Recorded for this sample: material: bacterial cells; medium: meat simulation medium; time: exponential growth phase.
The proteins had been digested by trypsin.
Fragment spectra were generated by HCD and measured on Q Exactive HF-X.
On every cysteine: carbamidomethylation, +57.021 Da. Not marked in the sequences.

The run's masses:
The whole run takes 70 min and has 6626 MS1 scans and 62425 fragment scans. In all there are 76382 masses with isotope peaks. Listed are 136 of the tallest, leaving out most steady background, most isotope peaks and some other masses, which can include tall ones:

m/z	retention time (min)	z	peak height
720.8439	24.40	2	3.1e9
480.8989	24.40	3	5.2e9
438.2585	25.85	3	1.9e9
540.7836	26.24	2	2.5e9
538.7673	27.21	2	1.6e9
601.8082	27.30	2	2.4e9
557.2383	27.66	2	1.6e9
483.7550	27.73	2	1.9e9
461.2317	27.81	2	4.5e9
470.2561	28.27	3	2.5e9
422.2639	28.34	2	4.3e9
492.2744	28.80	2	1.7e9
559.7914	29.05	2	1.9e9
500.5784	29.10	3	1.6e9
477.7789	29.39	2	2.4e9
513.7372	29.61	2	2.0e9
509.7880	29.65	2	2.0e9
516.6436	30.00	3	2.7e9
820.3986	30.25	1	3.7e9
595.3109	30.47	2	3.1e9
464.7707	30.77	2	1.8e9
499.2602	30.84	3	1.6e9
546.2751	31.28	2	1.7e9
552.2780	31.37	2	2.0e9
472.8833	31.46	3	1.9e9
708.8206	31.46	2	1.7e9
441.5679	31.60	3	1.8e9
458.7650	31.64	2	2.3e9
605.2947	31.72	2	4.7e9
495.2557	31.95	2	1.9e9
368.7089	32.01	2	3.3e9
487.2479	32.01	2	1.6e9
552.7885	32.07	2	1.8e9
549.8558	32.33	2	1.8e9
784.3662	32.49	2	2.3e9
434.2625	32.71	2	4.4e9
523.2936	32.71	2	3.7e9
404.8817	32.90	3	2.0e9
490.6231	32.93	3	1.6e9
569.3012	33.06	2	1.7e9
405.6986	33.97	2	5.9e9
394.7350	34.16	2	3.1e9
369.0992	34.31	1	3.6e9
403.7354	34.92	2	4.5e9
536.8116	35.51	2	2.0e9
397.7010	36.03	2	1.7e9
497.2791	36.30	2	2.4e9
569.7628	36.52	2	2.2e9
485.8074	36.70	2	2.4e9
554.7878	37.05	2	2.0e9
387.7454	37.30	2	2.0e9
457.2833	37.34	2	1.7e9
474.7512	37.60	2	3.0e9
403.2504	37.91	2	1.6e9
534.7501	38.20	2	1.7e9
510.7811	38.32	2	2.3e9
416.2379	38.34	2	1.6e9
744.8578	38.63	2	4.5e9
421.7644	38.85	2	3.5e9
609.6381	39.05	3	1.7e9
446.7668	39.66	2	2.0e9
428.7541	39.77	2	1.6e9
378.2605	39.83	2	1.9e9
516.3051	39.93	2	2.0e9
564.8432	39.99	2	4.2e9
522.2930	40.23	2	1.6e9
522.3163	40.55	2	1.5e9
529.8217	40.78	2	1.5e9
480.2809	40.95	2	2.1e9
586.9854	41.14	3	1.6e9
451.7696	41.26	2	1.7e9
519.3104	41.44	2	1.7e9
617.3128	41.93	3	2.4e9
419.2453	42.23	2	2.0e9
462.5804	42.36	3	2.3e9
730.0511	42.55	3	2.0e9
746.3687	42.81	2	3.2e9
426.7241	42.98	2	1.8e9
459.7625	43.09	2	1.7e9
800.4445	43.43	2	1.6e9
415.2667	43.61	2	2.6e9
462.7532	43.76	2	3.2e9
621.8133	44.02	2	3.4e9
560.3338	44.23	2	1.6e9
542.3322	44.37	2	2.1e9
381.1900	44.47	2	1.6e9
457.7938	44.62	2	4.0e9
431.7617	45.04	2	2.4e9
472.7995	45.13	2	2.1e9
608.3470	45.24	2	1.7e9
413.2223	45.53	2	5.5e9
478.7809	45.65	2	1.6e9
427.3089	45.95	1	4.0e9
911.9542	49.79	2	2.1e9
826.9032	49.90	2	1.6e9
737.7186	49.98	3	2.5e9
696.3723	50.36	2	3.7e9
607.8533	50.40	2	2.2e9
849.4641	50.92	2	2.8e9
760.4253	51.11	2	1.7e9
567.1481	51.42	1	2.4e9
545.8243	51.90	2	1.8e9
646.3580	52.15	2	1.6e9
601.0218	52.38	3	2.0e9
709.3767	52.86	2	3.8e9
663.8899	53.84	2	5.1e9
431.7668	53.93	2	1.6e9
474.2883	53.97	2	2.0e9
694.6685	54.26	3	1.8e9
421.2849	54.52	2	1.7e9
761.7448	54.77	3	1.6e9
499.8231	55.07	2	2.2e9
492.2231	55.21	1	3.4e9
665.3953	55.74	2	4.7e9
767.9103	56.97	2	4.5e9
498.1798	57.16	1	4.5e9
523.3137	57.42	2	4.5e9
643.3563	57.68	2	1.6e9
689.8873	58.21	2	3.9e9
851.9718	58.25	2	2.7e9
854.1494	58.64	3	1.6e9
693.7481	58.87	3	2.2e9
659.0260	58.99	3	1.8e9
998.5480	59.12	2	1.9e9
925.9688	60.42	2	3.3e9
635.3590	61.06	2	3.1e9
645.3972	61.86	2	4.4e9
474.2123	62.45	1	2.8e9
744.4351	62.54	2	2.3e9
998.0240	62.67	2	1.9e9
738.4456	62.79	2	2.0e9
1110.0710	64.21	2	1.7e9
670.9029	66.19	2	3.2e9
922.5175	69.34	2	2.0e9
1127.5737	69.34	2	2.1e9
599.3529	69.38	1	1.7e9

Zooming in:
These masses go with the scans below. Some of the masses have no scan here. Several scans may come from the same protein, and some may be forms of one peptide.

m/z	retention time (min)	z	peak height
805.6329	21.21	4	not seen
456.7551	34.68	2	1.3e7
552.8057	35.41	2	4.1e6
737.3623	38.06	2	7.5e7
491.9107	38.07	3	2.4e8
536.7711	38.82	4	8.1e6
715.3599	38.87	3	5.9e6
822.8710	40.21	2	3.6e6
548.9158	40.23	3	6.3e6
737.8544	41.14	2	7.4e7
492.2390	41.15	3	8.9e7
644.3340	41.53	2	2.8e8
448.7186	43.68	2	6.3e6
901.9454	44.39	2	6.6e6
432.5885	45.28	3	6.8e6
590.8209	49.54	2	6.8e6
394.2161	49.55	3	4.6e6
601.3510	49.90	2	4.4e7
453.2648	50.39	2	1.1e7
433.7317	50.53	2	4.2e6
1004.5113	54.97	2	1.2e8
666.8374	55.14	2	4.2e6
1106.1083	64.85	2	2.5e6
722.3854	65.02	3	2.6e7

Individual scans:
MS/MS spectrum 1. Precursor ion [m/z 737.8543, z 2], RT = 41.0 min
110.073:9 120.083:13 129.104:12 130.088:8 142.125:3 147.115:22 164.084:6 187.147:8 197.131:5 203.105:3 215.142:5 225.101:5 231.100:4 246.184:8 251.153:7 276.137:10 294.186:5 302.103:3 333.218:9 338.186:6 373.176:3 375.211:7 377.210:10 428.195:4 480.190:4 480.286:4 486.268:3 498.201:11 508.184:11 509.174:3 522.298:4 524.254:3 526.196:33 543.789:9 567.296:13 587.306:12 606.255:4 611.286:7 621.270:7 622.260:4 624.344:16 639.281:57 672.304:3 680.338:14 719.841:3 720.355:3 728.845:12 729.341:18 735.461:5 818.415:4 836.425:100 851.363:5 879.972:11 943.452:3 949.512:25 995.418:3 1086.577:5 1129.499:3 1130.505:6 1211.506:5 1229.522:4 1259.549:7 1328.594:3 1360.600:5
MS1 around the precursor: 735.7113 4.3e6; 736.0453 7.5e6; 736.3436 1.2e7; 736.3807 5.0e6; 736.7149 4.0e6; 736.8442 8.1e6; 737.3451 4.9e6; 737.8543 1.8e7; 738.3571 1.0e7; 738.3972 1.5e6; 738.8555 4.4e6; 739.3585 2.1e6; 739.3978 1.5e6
Plausible peptides:
1. N[+0.9840]GESHLPDGSFSVK (99%)
Protein: Organic hydroperoxide resistance protein (RAK27_09545, A0AAW9K668)
Peak labels:
- immonium H, 110.073
- immonium F, 120.083
- y1-H2O, 129.104
- y1-NH3, 130.088
- y1, 147.115
- int. SH, 225.101
- y2, 246.184
- int. HL, 251.153
- b3, 302.103
- y3, 333.218
- int. SHL, 338.186
- y4, 480.286
- a5, 498.201
- b5-H2O, 508.184
- b5-NH3, 509.174
- b5, 526.196
- y10++, 543.789
- y11++, 587.306
- b12-H2O++, 606.255
- a6, 611.286
- b6-H2O, 621.270
- b6-NH3, 622.260
- y6, 624.344
- b6, 639.281
- y13++, 680.338
- parent-H2O++, 728.845
- parent-NH3++, 729.341
- y8-H2O, 818.415
- y8, 836.425
- b8, 851.363
- y9, 949.512
- b10, 995.418
- y10, 1086.577
- b12-H2O, 1211.506
- b12, 1229.522
- b13, 1328.594

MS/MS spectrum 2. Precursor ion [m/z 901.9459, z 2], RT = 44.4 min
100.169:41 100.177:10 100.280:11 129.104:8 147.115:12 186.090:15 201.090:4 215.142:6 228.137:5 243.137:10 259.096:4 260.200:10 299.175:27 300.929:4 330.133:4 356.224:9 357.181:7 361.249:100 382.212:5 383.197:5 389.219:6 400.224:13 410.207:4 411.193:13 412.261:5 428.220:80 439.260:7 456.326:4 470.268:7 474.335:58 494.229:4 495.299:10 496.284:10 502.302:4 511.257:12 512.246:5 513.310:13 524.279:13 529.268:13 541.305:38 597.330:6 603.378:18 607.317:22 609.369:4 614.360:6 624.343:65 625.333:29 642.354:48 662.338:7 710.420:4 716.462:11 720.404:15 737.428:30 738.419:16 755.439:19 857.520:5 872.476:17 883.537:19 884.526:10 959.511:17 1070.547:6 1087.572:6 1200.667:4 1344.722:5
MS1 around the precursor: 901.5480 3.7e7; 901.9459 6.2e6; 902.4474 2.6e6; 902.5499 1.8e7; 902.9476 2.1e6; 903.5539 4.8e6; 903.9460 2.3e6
Plausible peptides:
1. EAEEGSLQSPICLNQK (90%)
Protein: carbonic anhydrase (RAK27_04490, A0AAW9JMT6)
Peak labels:
- y1-H2O, 129.104
- y1, 147.115
- b2, 201.090
- b3, 330.133
- y3, 389.219
- y4, 502.302
- y5, 662.338
- y7, 872.476
- y8, 959.511
- y9-NH3, 1070.547
- y9, 1087.572
- y10, 1200.667
- y12, 1344.722

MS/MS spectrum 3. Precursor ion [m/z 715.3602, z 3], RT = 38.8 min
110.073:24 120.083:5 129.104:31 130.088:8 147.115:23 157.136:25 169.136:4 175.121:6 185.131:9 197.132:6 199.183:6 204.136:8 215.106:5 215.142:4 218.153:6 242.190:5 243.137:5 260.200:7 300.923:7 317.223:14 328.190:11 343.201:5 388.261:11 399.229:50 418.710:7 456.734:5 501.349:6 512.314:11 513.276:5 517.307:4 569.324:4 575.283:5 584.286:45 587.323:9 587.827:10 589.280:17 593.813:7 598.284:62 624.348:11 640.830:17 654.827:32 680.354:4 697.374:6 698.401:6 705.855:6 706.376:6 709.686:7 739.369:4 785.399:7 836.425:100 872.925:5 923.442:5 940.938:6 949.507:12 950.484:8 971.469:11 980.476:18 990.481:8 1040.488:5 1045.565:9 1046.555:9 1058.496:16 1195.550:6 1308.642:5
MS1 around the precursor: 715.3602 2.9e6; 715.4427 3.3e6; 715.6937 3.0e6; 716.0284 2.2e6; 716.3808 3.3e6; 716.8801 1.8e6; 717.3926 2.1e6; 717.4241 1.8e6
Compared with scan 1, the neutral mass is about 669.36 Da heavier. Shared peaks include that scan's y1, y6, y8 and y9. Moved by the same mass: scan 1's b3 to 971.469 (b10 here), b5 to 1195.550 (b12 here), b6 to 1308.642 (b13 here).
Plausible peptides:
1. AINTGGRN[+0.9840]GESHLPDGSFSVK (95%)
Protein: Organic hydroperoxide resistance protein (RAK27_09545, A0AAW9K668)
Peak labels:
- immonium H, 110.073
- immonium F, 120.083
- y1-H2O, 129.104
- y1-NH3, 130.088
- y1, 147.115
- a2, 157.136
- b2, 185.131
- y8++, 418.710
- b12-H2O++, 589.280
- b12++, 598.284
- y6, 624.348
- b13++, 654.827
- parent-NH3+++, 709.686
- y7, 739.369
- b8, 785.399
- y8, 836.425
- y17++, 872.925
- y18++, 923.442
- b19-H2O++, 940.938
- y9, 949.507
- b10, 971.469
- y19++, 980.476
- b20-H2O++, 990.481
- b11-H2O, 1040.488
- b11, 1058.496
- b12, 1195.550
- b13, 1308.642

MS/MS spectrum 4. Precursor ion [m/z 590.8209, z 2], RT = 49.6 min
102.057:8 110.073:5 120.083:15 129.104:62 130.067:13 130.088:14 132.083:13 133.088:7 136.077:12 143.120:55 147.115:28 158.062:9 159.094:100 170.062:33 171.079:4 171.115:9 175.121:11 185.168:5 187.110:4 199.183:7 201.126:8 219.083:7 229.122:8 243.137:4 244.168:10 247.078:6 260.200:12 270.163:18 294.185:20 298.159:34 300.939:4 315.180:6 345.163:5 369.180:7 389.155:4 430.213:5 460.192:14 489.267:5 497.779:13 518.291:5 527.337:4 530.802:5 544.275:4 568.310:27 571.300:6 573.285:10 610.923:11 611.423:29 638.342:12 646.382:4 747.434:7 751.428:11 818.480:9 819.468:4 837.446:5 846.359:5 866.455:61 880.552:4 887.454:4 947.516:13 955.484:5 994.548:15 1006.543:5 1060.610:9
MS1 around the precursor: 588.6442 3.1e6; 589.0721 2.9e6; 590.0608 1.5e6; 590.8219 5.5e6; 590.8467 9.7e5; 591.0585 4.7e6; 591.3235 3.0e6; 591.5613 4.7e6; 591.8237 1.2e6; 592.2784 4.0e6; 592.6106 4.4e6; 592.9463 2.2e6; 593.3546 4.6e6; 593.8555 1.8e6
Plausible peptides:
1. WKDICAIFK (99%)
Protein: carbonic anhydrase (RAK27_04490, A0AAW9JMT6)
Peak labels:
- immonium F, 120.083
- y1-H2O, 129.104
- y1-NH3, 130.088
- y1, 147.115
- immonium W, 159.094
- y2, 294.185
- b2-NH3, 298.159
- int. ICA, 345.163
- int. DIC, 389.155
- b3, 430.213
- int. DICA, 460.192
- y8-NH3++, 489.267
- y8++, 497.779
- y5, 638.342
- y6, 751.428
- y7, 866.455
- b7, 887.454
- y8, 994.548
Apparently also in the isolation window: GIWSEEKENEVIEATKEEIK/4 at m/z 591.06, with b2 171.115, y2 260.200, y4 518.291, y5 646.382, y6 747.434, y8 947.516

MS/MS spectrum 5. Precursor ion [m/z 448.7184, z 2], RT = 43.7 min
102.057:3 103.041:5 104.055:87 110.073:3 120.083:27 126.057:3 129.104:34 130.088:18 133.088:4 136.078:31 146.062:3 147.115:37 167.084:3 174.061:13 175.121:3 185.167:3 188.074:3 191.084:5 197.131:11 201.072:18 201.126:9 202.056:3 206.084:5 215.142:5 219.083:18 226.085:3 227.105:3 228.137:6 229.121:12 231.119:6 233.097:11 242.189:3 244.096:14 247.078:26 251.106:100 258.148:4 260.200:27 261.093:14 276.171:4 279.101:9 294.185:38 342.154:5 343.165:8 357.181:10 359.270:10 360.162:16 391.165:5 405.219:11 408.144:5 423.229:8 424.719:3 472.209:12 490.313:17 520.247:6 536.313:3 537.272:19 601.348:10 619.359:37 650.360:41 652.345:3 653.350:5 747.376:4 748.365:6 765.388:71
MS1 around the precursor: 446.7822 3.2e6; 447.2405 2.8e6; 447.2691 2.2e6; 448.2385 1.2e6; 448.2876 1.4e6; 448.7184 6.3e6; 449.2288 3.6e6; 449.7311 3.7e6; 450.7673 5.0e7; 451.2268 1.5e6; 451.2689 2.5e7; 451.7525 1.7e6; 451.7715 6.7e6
Plausible peptides:
1. MDLNEFK (99%)
Protein: Farnesyl diphosphate synthase (RAK27_06625, A0AAW9JRU1)
Peak labels:
- immonium E, 102.057
- immonium M, 104.055
- immonium F, 120.083
- y1-H2O, 129.104
- y1-NH3, 130.088
- y1, 147.115
- int. DL-CO, 201.126
- a2, 219.083
- int. NE-H2O, 226.085
- int. LN, 228.137
- int. DL, 229.121
- int. NE, 244.096
- b2, 247.078
- y2, 294.185
- b3-H2O, 342.154
- int. DLN, 343.165
- int. LNE, 357.181
- b3, 360.162
- int. NEF, 391.165
- y3-H2O, 405.219
- y3, 423.229
- int. DLNE, 472.209
- y4-NH3, 520.247
- y4, 537.272
- y5, 650.360
- y6-H2O, 747.376
- y6-NH3, 748.365
- y6, 765.388
Apparently also in the isolation window: DYEMVLK/2 at m/z 449.23, with y2 260.200, b2 279.101, y3 359.270, b3 408.144, y4 490.313, y5 619.359

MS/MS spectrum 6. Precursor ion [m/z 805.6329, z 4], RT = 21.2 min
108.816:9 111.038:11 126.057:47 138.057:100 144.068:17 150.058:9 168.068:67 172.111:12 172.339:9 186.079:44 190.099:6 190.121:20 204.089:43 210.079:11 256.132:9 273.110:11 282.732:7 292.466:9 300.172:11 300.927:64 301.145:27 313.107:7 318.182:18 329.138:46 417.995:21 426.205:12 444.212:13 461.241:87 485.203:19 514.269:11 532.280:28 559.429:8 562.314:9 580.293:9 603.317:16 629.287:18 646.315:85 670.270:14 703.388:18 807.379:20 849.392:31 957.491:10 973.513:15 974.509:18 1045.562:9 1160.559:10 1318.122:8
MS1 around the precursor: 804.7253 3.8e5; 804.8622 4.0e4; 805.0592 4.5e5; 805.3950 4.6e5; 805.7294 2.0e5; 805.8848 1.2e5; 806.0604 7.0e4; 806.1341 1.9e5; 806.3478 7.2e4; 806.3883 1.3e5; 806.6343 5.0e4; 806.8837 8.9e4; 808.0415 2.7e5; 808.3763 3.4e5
Plausible peptides: no confident match

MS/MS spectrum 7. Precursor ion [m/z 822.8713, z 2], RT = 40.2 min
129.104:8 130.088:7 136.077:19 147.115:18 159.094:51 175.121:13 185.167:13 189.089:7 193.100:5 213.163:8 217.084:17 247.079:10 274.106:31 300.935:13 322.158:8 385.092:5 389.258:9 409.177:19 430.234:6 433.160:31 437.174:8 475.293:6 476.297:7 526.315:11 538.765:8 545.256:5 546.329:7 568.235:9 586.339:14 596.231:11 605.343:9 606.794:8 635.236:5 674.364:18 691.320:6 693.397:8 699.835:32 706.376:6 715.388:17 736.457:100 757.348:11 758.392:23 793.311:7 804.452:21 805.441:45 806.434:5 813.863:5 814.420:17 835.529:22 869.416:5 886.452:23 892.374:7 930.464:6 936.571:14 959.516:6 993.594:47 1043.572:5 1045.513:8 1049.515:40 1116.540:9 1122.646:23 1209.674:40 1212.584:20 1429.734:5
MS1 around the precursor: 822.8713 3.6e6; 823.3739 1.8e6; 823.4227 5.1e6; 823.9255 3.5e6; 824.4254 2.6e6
Plausible peptides:
1. MDWYYQGDRGPEK (99%)
Protein: carbonic anhydrase (RAK27_04490, A0AAW9JMT6)
Peak labels:
- y1-H2O, 129.104
- y1-NH3, 130.088
- immonium Y, 136.077
- y1, 147.115
- immonium W, 159.094
- b2, 247.079
- y4, 430.234
- b3, 433.160
- y5, 586.339
- b4, 596.231
- y10++, 606.794
- y11-NH3++, 691.320
- y11++, 699.835
- y12++, 757.348
- y7, 758.392
- parent-H2O++, 813.863
- y8-NH3, 869.416
- y8, 886.452
- y9, 1049.515
- y10, 1212.584
Apparently also in the isolation window: SEGYSEGTVPLHTLR/2 at m/z 823.42, with y1 175.121, b2 217.084, b3 274.106, y3 389.258, b4 437.174, y4 526.315, y6 736.457, y7 835.529, y8 936.571, y9 993.594, y10 1122.646, y11 1209.674

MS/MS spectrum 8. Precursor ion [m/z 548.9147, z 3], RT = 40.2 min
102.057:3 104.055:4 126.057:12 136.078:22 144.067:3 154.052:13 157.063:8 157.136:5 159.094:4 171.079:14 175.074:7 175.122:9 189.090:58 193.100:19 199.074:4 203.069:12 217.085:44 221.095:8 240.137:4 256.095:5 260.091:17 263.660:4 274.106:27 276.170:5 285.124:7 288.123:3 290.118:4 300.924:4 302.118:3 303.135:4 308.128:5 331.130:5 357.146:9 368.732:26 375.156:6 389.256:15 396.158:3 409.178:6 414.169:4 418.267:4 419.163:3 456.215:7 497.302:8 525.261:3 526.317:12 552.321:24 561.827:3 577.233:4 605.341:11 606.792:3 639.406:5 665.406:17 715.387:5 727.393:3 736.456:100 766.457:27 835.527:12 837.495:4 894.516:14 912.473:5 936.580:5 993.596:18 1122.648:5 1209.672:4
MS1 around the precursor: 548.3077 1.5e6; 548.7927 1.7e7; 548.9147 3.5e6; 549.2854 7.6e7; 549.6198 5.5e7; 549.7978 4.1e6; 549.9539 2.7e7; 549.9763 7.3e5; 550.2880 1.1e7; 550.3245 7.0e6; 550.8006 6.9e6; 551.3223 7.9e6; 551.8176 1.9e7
Plausible peptides:
1. MDWYYQGDRGPEK (60%)
2. other (40%)
Protein: carbonic anhydrase (RAK27_04490, A0AAW9JMT6), if the peptide is right
Peak labels:
- immonium M, 104.055
- immonium Y, 136.078
- immonium W, 159.094
- y9++, 525.261
- y10++, 606.792

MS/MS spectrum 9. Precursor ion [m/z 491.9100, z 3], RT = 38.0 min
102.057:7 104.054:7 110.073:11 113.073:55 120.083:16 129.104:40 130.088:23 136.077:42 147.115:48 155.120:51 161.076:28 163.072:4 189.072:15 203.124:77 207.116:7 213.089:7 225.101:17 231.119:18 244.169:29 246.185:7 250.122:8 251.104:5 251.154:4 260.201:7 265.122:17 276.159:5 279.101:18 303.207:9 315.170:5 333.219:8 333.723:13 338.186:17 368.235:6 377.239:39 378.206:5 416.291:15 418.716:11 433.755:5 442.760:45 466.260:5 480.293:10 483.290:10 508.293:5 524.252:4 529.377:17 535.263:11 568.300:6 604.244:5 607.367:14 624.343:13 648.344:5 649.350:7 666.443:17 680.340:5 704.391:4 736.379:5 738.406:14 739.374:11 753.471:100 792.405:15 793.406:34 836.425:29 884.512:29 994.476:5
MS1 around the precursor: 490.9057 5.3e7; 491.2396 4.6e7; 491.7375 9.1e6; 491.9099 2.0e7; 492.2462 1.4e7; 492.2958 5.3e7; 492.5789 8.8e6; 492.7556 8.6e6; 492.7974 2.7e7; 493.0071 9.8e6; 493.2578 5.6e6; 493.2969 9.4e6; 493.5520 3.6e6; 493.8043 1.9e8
Against scan 1, the neutral mass is about 0.99 Da lighter. The peaks in common include scan 1's y1, y2, y3, y4, y6, y8 and y13++.
Plausible peptides:
1. NGESHLPDGSFSVK (99%)
Protein: Organic hydroperoxide resistance protein (RAK27_09545, A0AAW9K668)
Peak labels:
- immonium E, 102.057
- immonium H, 110.073
- immonium F, 120.083
- y1-H2O, 129.104
- y1-NH3, 130.088
- y1, 147.115
- y2, 246.185
- y3, 333.219
- y8++, 418.716
- y4, 480.293
- y6, 624.343
- y13++, 680.340
- y7, 739.374
- y8, 836.425
Apparently also in the isolation window: VMSHLLGVK/2 at m/z 492.30, with b2 231.119, y3 303.207, y4 416.291, y5 529.377, b5 568.300, y6 666.443, b7 738.406, y7 753.471, y8 884.512

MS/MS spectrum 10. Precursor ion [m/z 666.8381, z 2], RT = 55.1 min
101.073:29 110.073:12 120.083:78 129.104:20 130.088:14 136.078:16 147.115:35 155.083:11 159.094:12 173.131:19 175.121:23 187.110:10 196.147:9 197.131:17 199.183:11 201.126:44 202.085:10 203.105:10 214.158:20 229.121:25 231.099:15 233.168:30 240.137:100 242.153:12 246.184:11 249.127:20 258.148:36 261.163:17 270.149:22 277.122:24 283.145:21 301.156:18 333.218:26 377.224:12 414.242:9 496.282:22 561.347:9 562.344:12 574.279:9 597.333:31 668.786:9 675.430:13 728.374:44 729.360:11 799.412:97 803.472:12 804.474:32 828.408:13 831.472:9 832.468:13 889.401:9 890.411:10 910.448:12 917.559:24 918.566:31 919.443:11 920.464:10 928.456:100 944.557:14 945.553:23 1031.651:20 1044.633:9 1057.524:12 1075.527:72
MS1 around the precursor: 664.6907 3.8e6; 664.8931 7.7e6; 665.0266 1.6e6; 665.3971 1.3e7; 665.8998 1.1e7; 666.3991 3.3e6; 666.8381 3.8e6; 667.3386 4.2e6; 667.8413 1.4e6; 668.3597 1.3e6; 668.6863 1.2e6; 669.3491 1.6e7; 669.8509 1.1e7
Plausible peptides:
1. GSLFEAMTYSVK (99%)
Protein: Farnesyl diphosphate synthase (RAK27_06625, A0AAW9JRU1)
Peak labels:
- immonium F, 120.083
- y1-H2O, 129.104
- y1-NH3, 130.088
- immonium Y, 136.078
- y1, 147.115
- int. SL-CO, 173.131
- int. SV, 187.110
- int. SL, 201.126
- int. LF-CO, 233.168
- b3-H2O, 240.137
- y2, 246.184
- int. FE-CO, 249.127
- b3, 258.148
- int. LF, 261.163
- int. FE, 277.122
- y3, 333.218
- y4, 496.282
- y5, 597.333
- y6, 728.374
- y7, 799.412
- y8-H2O, 910.448
- y8, 928.456
- y9-H2O, 1057.524
- y9, 1075.527

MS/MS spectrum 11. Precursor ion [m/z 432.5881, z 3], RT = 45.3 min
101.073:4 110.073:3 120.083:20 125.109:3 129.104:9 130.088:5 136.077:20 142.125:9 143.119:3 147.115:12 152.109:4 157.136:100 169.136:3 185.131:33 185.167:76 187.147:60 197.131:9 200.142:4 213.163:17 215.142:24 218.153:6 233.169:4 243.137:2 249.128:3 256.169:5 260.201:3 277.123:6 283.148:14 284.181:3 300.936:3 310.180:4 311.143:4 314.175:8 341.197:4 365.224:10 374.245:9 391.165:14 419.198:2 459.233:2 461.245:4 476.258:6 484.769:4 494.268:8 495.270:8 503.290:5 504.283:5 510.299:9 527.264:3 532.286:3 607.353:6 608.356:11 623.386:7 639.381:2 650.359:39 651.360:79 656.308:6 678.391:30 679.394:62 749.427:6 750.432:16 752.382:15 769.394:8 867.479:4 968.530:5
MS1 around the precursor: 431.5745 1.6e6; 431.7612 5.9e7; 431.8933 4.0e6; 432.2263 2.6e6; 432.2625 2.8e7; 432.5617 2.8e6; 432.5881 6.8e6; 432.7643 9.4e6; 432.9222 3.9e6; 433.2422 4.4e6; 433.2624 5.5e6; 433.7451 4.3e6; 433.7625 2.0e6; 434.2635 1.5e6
Plausible peptides:
1. LTLTDLQNIHK (90%)
Protein: Farnesyl diphosphate synthase (RAK27_06625, A0AAW9JRU1)
Peak labels:
- immonium Q, 101.073
- immonium H, 110.073
- y1-H2O, 129.104
- y1-NH3, 130.088
- y1, 147.115
- a2, 187.147
- b2-H2O, 197.131
- b2, 215.142
- y8-NH3++, 476.258
- y8++, 484.769
- b6-H2O, 639.381
- y7, 867.479
- y8, 968.530
Apparently also in the isolation window: LVFENLK/2 at m/z 431.76, with b2 213.163, y2 260.201, y3 374.245, y4 503.290, y5 650.359, y6 749.427

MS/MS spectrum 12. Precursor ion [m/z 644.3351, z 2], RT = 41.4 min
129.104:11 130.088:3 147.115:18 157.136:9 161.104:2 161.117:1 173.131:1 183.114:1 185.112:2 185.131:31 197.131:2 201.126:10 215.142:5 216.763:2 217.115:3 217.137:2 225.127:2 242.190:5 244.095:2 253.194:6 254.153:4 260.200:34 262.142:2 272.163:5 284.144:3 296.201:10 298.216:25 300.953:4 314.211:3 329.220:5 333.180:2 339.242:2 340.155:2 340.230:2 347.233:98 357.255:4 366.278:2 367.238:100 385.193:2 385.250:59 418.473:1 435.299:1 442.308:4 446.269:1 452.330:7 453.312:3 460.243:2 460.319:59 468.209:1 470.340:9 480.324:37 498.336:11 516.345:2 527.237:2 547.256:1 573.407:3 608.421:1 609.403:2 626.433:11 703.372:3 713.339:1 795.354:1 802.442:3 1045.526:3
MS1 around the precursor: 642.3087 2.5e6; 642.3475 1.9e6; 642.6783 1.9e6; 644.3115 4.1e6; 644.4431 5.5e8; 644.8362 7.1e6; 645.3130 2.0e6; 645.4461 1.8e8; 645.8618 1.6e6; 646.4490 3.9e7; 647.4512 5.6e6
Plausible peptides:
1. ELDQVQELADK (90%)
Protein: Organic hydroperoxide resistance protein (RAK27_09545, A0AAW9K668)
Peak labels:
- y1-H2O, 129.104
- y1-NH3, 130.088
- y1, 147.115
- a2, 215.142
- b2-H2O, 225.127
- y2, 262.142
- y3, 333.180
- b3-H2O, 340.155
- y4, 446.269
- b4-H2O, 468.209
- y6, 703.372
- y7, 802.442
- y9, 1045.526

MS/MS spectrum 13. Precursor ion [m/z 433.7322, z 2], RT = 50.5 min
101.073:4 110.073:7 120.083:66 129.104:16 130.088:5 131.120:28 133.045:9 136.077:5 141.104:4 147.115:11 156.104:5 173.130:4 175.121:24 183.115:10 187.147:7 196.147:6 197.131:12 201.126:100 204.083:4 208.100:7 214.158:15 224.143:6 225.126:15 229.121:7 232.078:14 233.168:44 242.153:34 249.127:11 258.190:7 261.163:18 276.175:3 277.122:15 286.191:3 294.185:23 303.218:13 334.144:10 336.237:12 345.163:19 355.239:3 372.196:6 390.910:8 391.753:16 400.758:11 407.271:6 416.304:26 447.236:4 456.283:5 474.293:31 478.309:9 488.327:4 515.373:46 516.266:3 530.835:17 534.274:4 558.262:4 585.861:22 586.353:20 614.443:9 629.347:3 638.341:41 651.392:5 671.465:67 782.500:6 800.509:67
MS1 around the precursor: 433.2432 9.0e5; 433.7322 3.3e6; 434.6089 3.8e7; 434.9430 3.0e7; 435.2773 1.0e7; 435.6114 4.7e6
Compared with scan 4, the neutral mass is about 314.18 Da lighter. Recurring here: scan 4's y1, y2 and y5.
Plausible peptides:
1. DICAIFK (99%)
Protein: carbonic anhydrase (RAK27_04490, A0AAW9JMT6)
Peak labels:
- immonium F, 120.083
- y1-H2O, 129.104
- y1-NH3, 130.088
- immonium C(cam), 133.045
- y1, 147.115
- a2, 201.126
- b2, 229.121
- y2-H2O, 276.175
- y2, 294.185
- int. ICA, 345.163
- y3, 407.271
- y4, 478.309
- y5, 638.341

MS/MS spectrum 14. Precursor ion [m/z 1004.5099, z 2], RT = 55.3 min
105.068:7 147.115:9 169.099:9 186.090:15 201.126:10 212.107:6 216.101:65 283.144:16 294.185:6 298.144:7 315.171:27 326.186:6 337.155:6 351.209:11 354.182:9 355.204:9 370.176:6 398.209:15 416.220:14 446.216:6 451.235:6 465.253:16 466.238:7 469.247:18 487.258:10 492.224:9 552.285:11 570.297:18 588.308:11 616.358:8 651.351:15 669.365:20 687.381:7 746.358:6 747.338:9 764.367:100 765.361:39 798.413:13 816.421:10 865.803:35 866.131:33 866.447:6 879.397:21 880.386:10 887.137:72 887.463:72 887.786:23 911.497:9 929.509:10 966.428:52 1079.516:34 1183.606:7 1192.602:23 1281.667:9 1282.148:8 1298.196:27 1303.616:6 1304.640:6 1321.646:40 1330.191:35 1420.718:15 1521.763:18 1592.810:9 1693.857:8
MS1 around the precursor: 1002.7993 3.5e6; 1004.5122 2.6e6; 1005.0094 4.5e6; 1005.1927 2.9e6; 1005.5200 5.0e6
Plausible peptides:
1. SQVTATVELLSDPSDNGFK (99%)
Protein: Organic hydroperoxide resistance protein (RAK27_09545, A0AAW9K668)
Peak labels:
- y1, 147.115
- int. VT, 201.126
- b2, 216.101
- y2, 294.185
- b3-NH3, 298.144
- b3, 315.171
- y3, 351.209
- b4-H2O, 398.209
- b4, 416.220
- y4, 465.253
- b5-H2O, 469.247
- b5, 487.258
- b6-H2O, 570.297
- b6, 588.308
- b7-H2O, 669.365
- b7, 687.381
- y7-H2O, 746.358
- y7-NH3, 747.338
- y7, 764.367
- b8-H2O, 798.413
- b8, 816.421
- y8, 879.397
- b9-H2O, 911.497
- b9, 929.509
- y9, 966.428
- y10, 1079.516
- y11, 1192.602
- y12, 1321.646
- y13, 1420.718
- y14, 1521.763
- y15, 1592.810
- y16, 1693.857

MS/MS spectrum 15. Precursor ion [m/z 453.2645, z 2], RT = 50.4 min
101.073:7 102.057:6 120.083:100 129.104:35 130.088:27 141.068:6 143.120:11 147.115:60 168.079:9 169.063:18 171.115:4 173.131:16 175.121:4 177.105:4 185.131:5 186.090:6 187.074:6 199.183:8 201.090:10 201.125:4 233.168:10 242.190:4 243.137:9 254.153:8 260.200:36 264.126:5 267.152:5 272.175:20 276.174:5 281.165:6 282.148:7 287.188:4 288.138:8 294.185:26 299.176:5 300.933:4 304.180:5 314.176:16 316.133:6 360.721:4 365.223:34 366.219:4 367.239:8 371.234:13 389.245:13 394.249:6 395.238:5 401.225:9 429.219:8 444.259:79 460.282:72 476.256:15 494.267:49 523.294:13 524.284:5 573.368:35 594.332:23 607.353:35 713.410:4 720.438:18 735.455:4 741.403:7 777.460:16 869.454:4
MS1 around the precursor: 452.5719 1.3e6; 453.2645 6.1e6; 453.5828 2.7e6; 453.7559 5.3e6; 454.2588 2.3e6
Plausible peptides:
1. QGLLEAFK (99%)
Protein: carbonic anhydrase (RAK27_04490, A0AAW9JMT6)
Peak labels:
- a1, 101.073
- immonium E, 102.057
- immonium F, 120.083
- y1-H2O, 129.104
- y1-NH3, 130.088
- int. GL-CO, 143.120
- y1, 147.115
- b2-H2O, 168.079
- b2-NH3, 169.063
- int. GL, 171.115
- b2, 186.090
- int. EA, 201.090
- int. LE, 243.137
- y2-H2O, 276.174
- b3-H2O, 281.165
- b3-NH3, 282.148
- y2, 294.185
- b3, 299.176
- y5++, 304.180
- int. LEA, 314.176
- y6++, 360.721
- y3, 365.223
- b4-H2O, 394.249
- b4-NH3, 395.238
- parent-H2O++, 444.259
- y4-H2O, 476.256
- y4, 494.267
- b5-H2O, 523.294
- b6-H2O, 594.332
- y5, 607.353
- y6, 720.438
- b7-H2O, 741.403
- y7, 777.460

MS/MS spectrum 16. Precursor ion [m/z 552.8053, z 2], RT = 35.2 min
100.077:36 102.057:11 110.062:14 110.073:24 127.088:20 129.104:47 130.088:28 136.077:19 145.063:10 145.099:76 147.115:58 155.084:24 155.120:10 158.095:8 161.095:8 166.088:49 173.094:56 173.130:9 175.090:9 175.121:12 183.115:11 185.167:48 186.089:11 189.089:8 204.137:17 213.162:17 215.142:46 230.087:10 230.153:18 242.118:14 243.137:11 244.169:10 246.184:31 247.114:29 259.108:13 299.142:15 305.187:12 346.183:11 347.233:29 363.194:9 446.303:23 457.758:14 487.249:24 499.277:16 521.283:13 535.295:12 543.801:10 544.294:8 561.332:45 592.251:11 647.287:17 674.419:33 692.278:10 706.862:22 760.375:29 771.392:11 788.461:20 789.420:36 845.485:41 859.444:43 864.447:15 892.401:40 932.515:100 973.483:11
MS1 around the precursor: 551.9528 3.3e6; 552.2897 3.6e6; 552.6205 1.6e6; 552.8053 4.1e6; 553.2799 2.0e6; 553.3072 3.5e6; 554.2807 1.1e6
Plausible peptides:
1. ATSGNIDVTVK (99%)
Protein: Organic hydroperoxide resistance protein (RAK27_09545, A0AAW9K668)
Peak labels:
- y1-H2O, 129.104
- y1-NH3, 130.088
- int. SG, 145.063
- a2, 145.099
- y1, 147.115
- b2-H2O, 155.084
- int. TS-CO, 161.095
- b2, 173.094
- int. TS, 189.089
- b3-H2O, 242.118
- y2, 246.184
- int. SGN, 259.108
- b4-H2O, 299.142
- y3, 347.233
- y4, 446.303
- y9-H2O++, 457.758
- parent-H2O++, 543.801
- parent-NH3++, 544.294
- y5, 561.332
- y6, 674.419
- y7, 788.461
- y8, 845.485
- y9, 932.515

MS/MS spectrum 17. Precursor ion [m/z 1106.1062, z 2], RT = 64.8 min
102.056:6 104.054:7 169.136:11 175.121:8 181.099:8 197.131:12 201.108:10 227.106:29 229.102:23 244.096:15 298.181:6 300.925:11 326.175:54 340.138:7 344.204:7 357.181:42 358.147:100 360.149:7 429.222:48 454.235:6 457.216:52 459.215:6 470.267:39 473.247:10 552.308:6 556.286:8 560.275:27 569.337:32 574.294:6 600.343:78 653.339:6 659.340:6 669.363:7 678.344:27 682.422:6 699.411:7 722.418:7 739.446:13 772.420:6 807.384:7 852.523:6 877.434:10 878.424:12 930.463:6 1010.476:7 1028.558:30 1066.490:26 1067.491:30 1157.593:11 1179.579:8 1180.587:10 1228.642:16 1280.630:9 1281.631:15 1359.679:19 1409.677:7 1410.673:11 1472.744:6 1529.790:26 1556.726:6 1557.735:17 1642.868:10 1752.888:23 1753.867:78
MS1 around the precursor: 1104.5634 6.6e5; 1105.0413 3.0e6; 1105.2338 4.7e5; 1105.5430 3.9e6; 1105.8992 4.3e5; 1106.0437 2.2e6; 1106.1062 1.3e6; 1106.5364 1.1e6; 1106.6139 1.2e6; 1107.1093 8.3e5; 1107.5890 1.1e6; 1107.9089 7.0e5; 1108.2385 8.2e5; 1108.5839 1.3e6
Plausible peptides:
1. NELLVIGIMAEPTMVPLNEK (99%)
Protein: carbonic anhydrase (RAK27_04490, A0AAW9JMT6)
Peak labels:
- immonium E, 102.056
- immonium M, 104.054
- b2, 244.096
- b3, 357.181
- int. PTMV, 429.222
- int. PLNE, 454.235
- b4, 470.267
- b5-NH3, 552.308
- b5, 569.337
- y5, 600.343
- b6, 682.422
- y6, 699.411
- b7-NH3, 722.418
- b7, 739.446
- b8, 852.523
- y9, 1028.558
- y10, 1157.593
- y11, 1228.642
- y12, 1359.679
- y14, 1529.790
- y15, 1642.868

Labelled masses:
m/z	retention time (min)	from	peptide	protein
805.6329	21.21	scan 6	unassigned	-
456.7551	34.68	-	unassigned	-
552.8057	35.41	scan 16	ATSGNIDVTVK	Organic hydroperoxide resistance protein (A0AAW9K668)
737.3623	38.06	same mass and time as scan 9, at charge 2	NGESHLPDGSFSVK	Organic hydroperoxide resistance protein (A0AAW9K668)
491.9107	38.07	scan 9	NGESHLPDGSFSVK	Organic hydroperoxide resistance protein (A0AAW9K668)
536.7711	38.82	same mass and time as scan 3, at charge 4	AINTGGRN[+0.9840]GESHLPDGSFSVK	Organic hydroperoxide resistance protein (A0AAW9K668)
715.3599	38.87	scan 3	AINTGGRN[+0.9840]GESHLPDGSFSVK	Organic hydroperoxide resistance protein (A0AAW9K668)
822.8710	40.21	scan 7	MDWYYQGDRGPEK	carbonic anhydrase (A0AAW9JMT6)
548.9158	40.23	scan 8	MDWYYQGDRGPEK (uncertain)	carbonic anhydrase (A0AAW9JMT6), if the peptide is right
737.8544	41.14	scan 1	N[+0.9840]GESHLPDGSFSVK	Organic hydroperoxide resistance protein (A0AAW9K668)
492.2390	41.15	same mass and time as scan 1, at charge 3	N[+0.9840]GESHLPDGSFSVK	Organic hydroperoxide resistance protein (A0AAW9K668)
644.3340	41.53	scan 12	ELDQVQELADK	Organic hydroperoxide resistance protein (A0AAW9K668)
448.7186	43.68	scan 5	MDLNEFK	Farnesyl diphosphate synthase (A0AAW9JRU1)
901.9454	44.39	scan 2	EAEEGSLQSPICLNQK	carbonic anhydrase (A0AAW9JMT6)
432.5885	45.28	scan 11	LTLTDLQNIHK	Farnesyl diphosphate synthase (A0AAW9JRU1)
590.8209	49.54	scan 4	WKDICAIFK	carbonic anhydrase (A0AAW9JMT6)
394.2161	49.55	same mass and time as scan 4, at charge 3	WKDICAIFK	carbonic anhydrase (A0AAW9JMT6)
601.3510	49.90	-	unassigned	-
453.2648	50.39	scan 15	QGLLEAFK	carbonic anhydrase (A0AAW9JMT6)
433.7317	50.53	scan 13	DICAIFK	carbonic anhydrase (A0AAW9JMT6)
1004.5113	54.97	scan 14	SQVTATVELLSDPSDNGFK	Organic hydroperoxide resistance protein (A0AAW9K668)
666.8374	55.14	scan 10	GSLFEAMTYSVK	Farnesyl diphosphate synthase (A0AAW9JRU1)
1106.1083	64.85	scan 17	NELLVIGIMAEPTMVPLNEK	carbonic anhydrase (A0AAW9JMT6)
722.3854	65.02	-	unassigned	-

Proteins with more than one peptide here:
- Scans 1, 3, 9, 12, 14 and 16: 5 peptides of Organic hydroperoxide resistance protein (RAK27_09545, A0AAW9K668). These scans cover residues 12-32, 77-95, 108-118 and 128-138 of its 145 residues.
- Scans 2, 4, 7, 13, 15 and 17: 6 peptides of carbonic anhydrase (RAK27_04490, A0AAW9JMT6). These scans cover residues 1-38, 120-139 and 202-209 of its 231 residues. Scan 8 may belong here too.
- Scans 5, 10 and 11: 3 peptides of Farnesyl diphosphate synthase (RAK27_06625, A0AAW9JRU1). These scans cover residues 1-7, 30-41 and 166-176 of its 293 residues.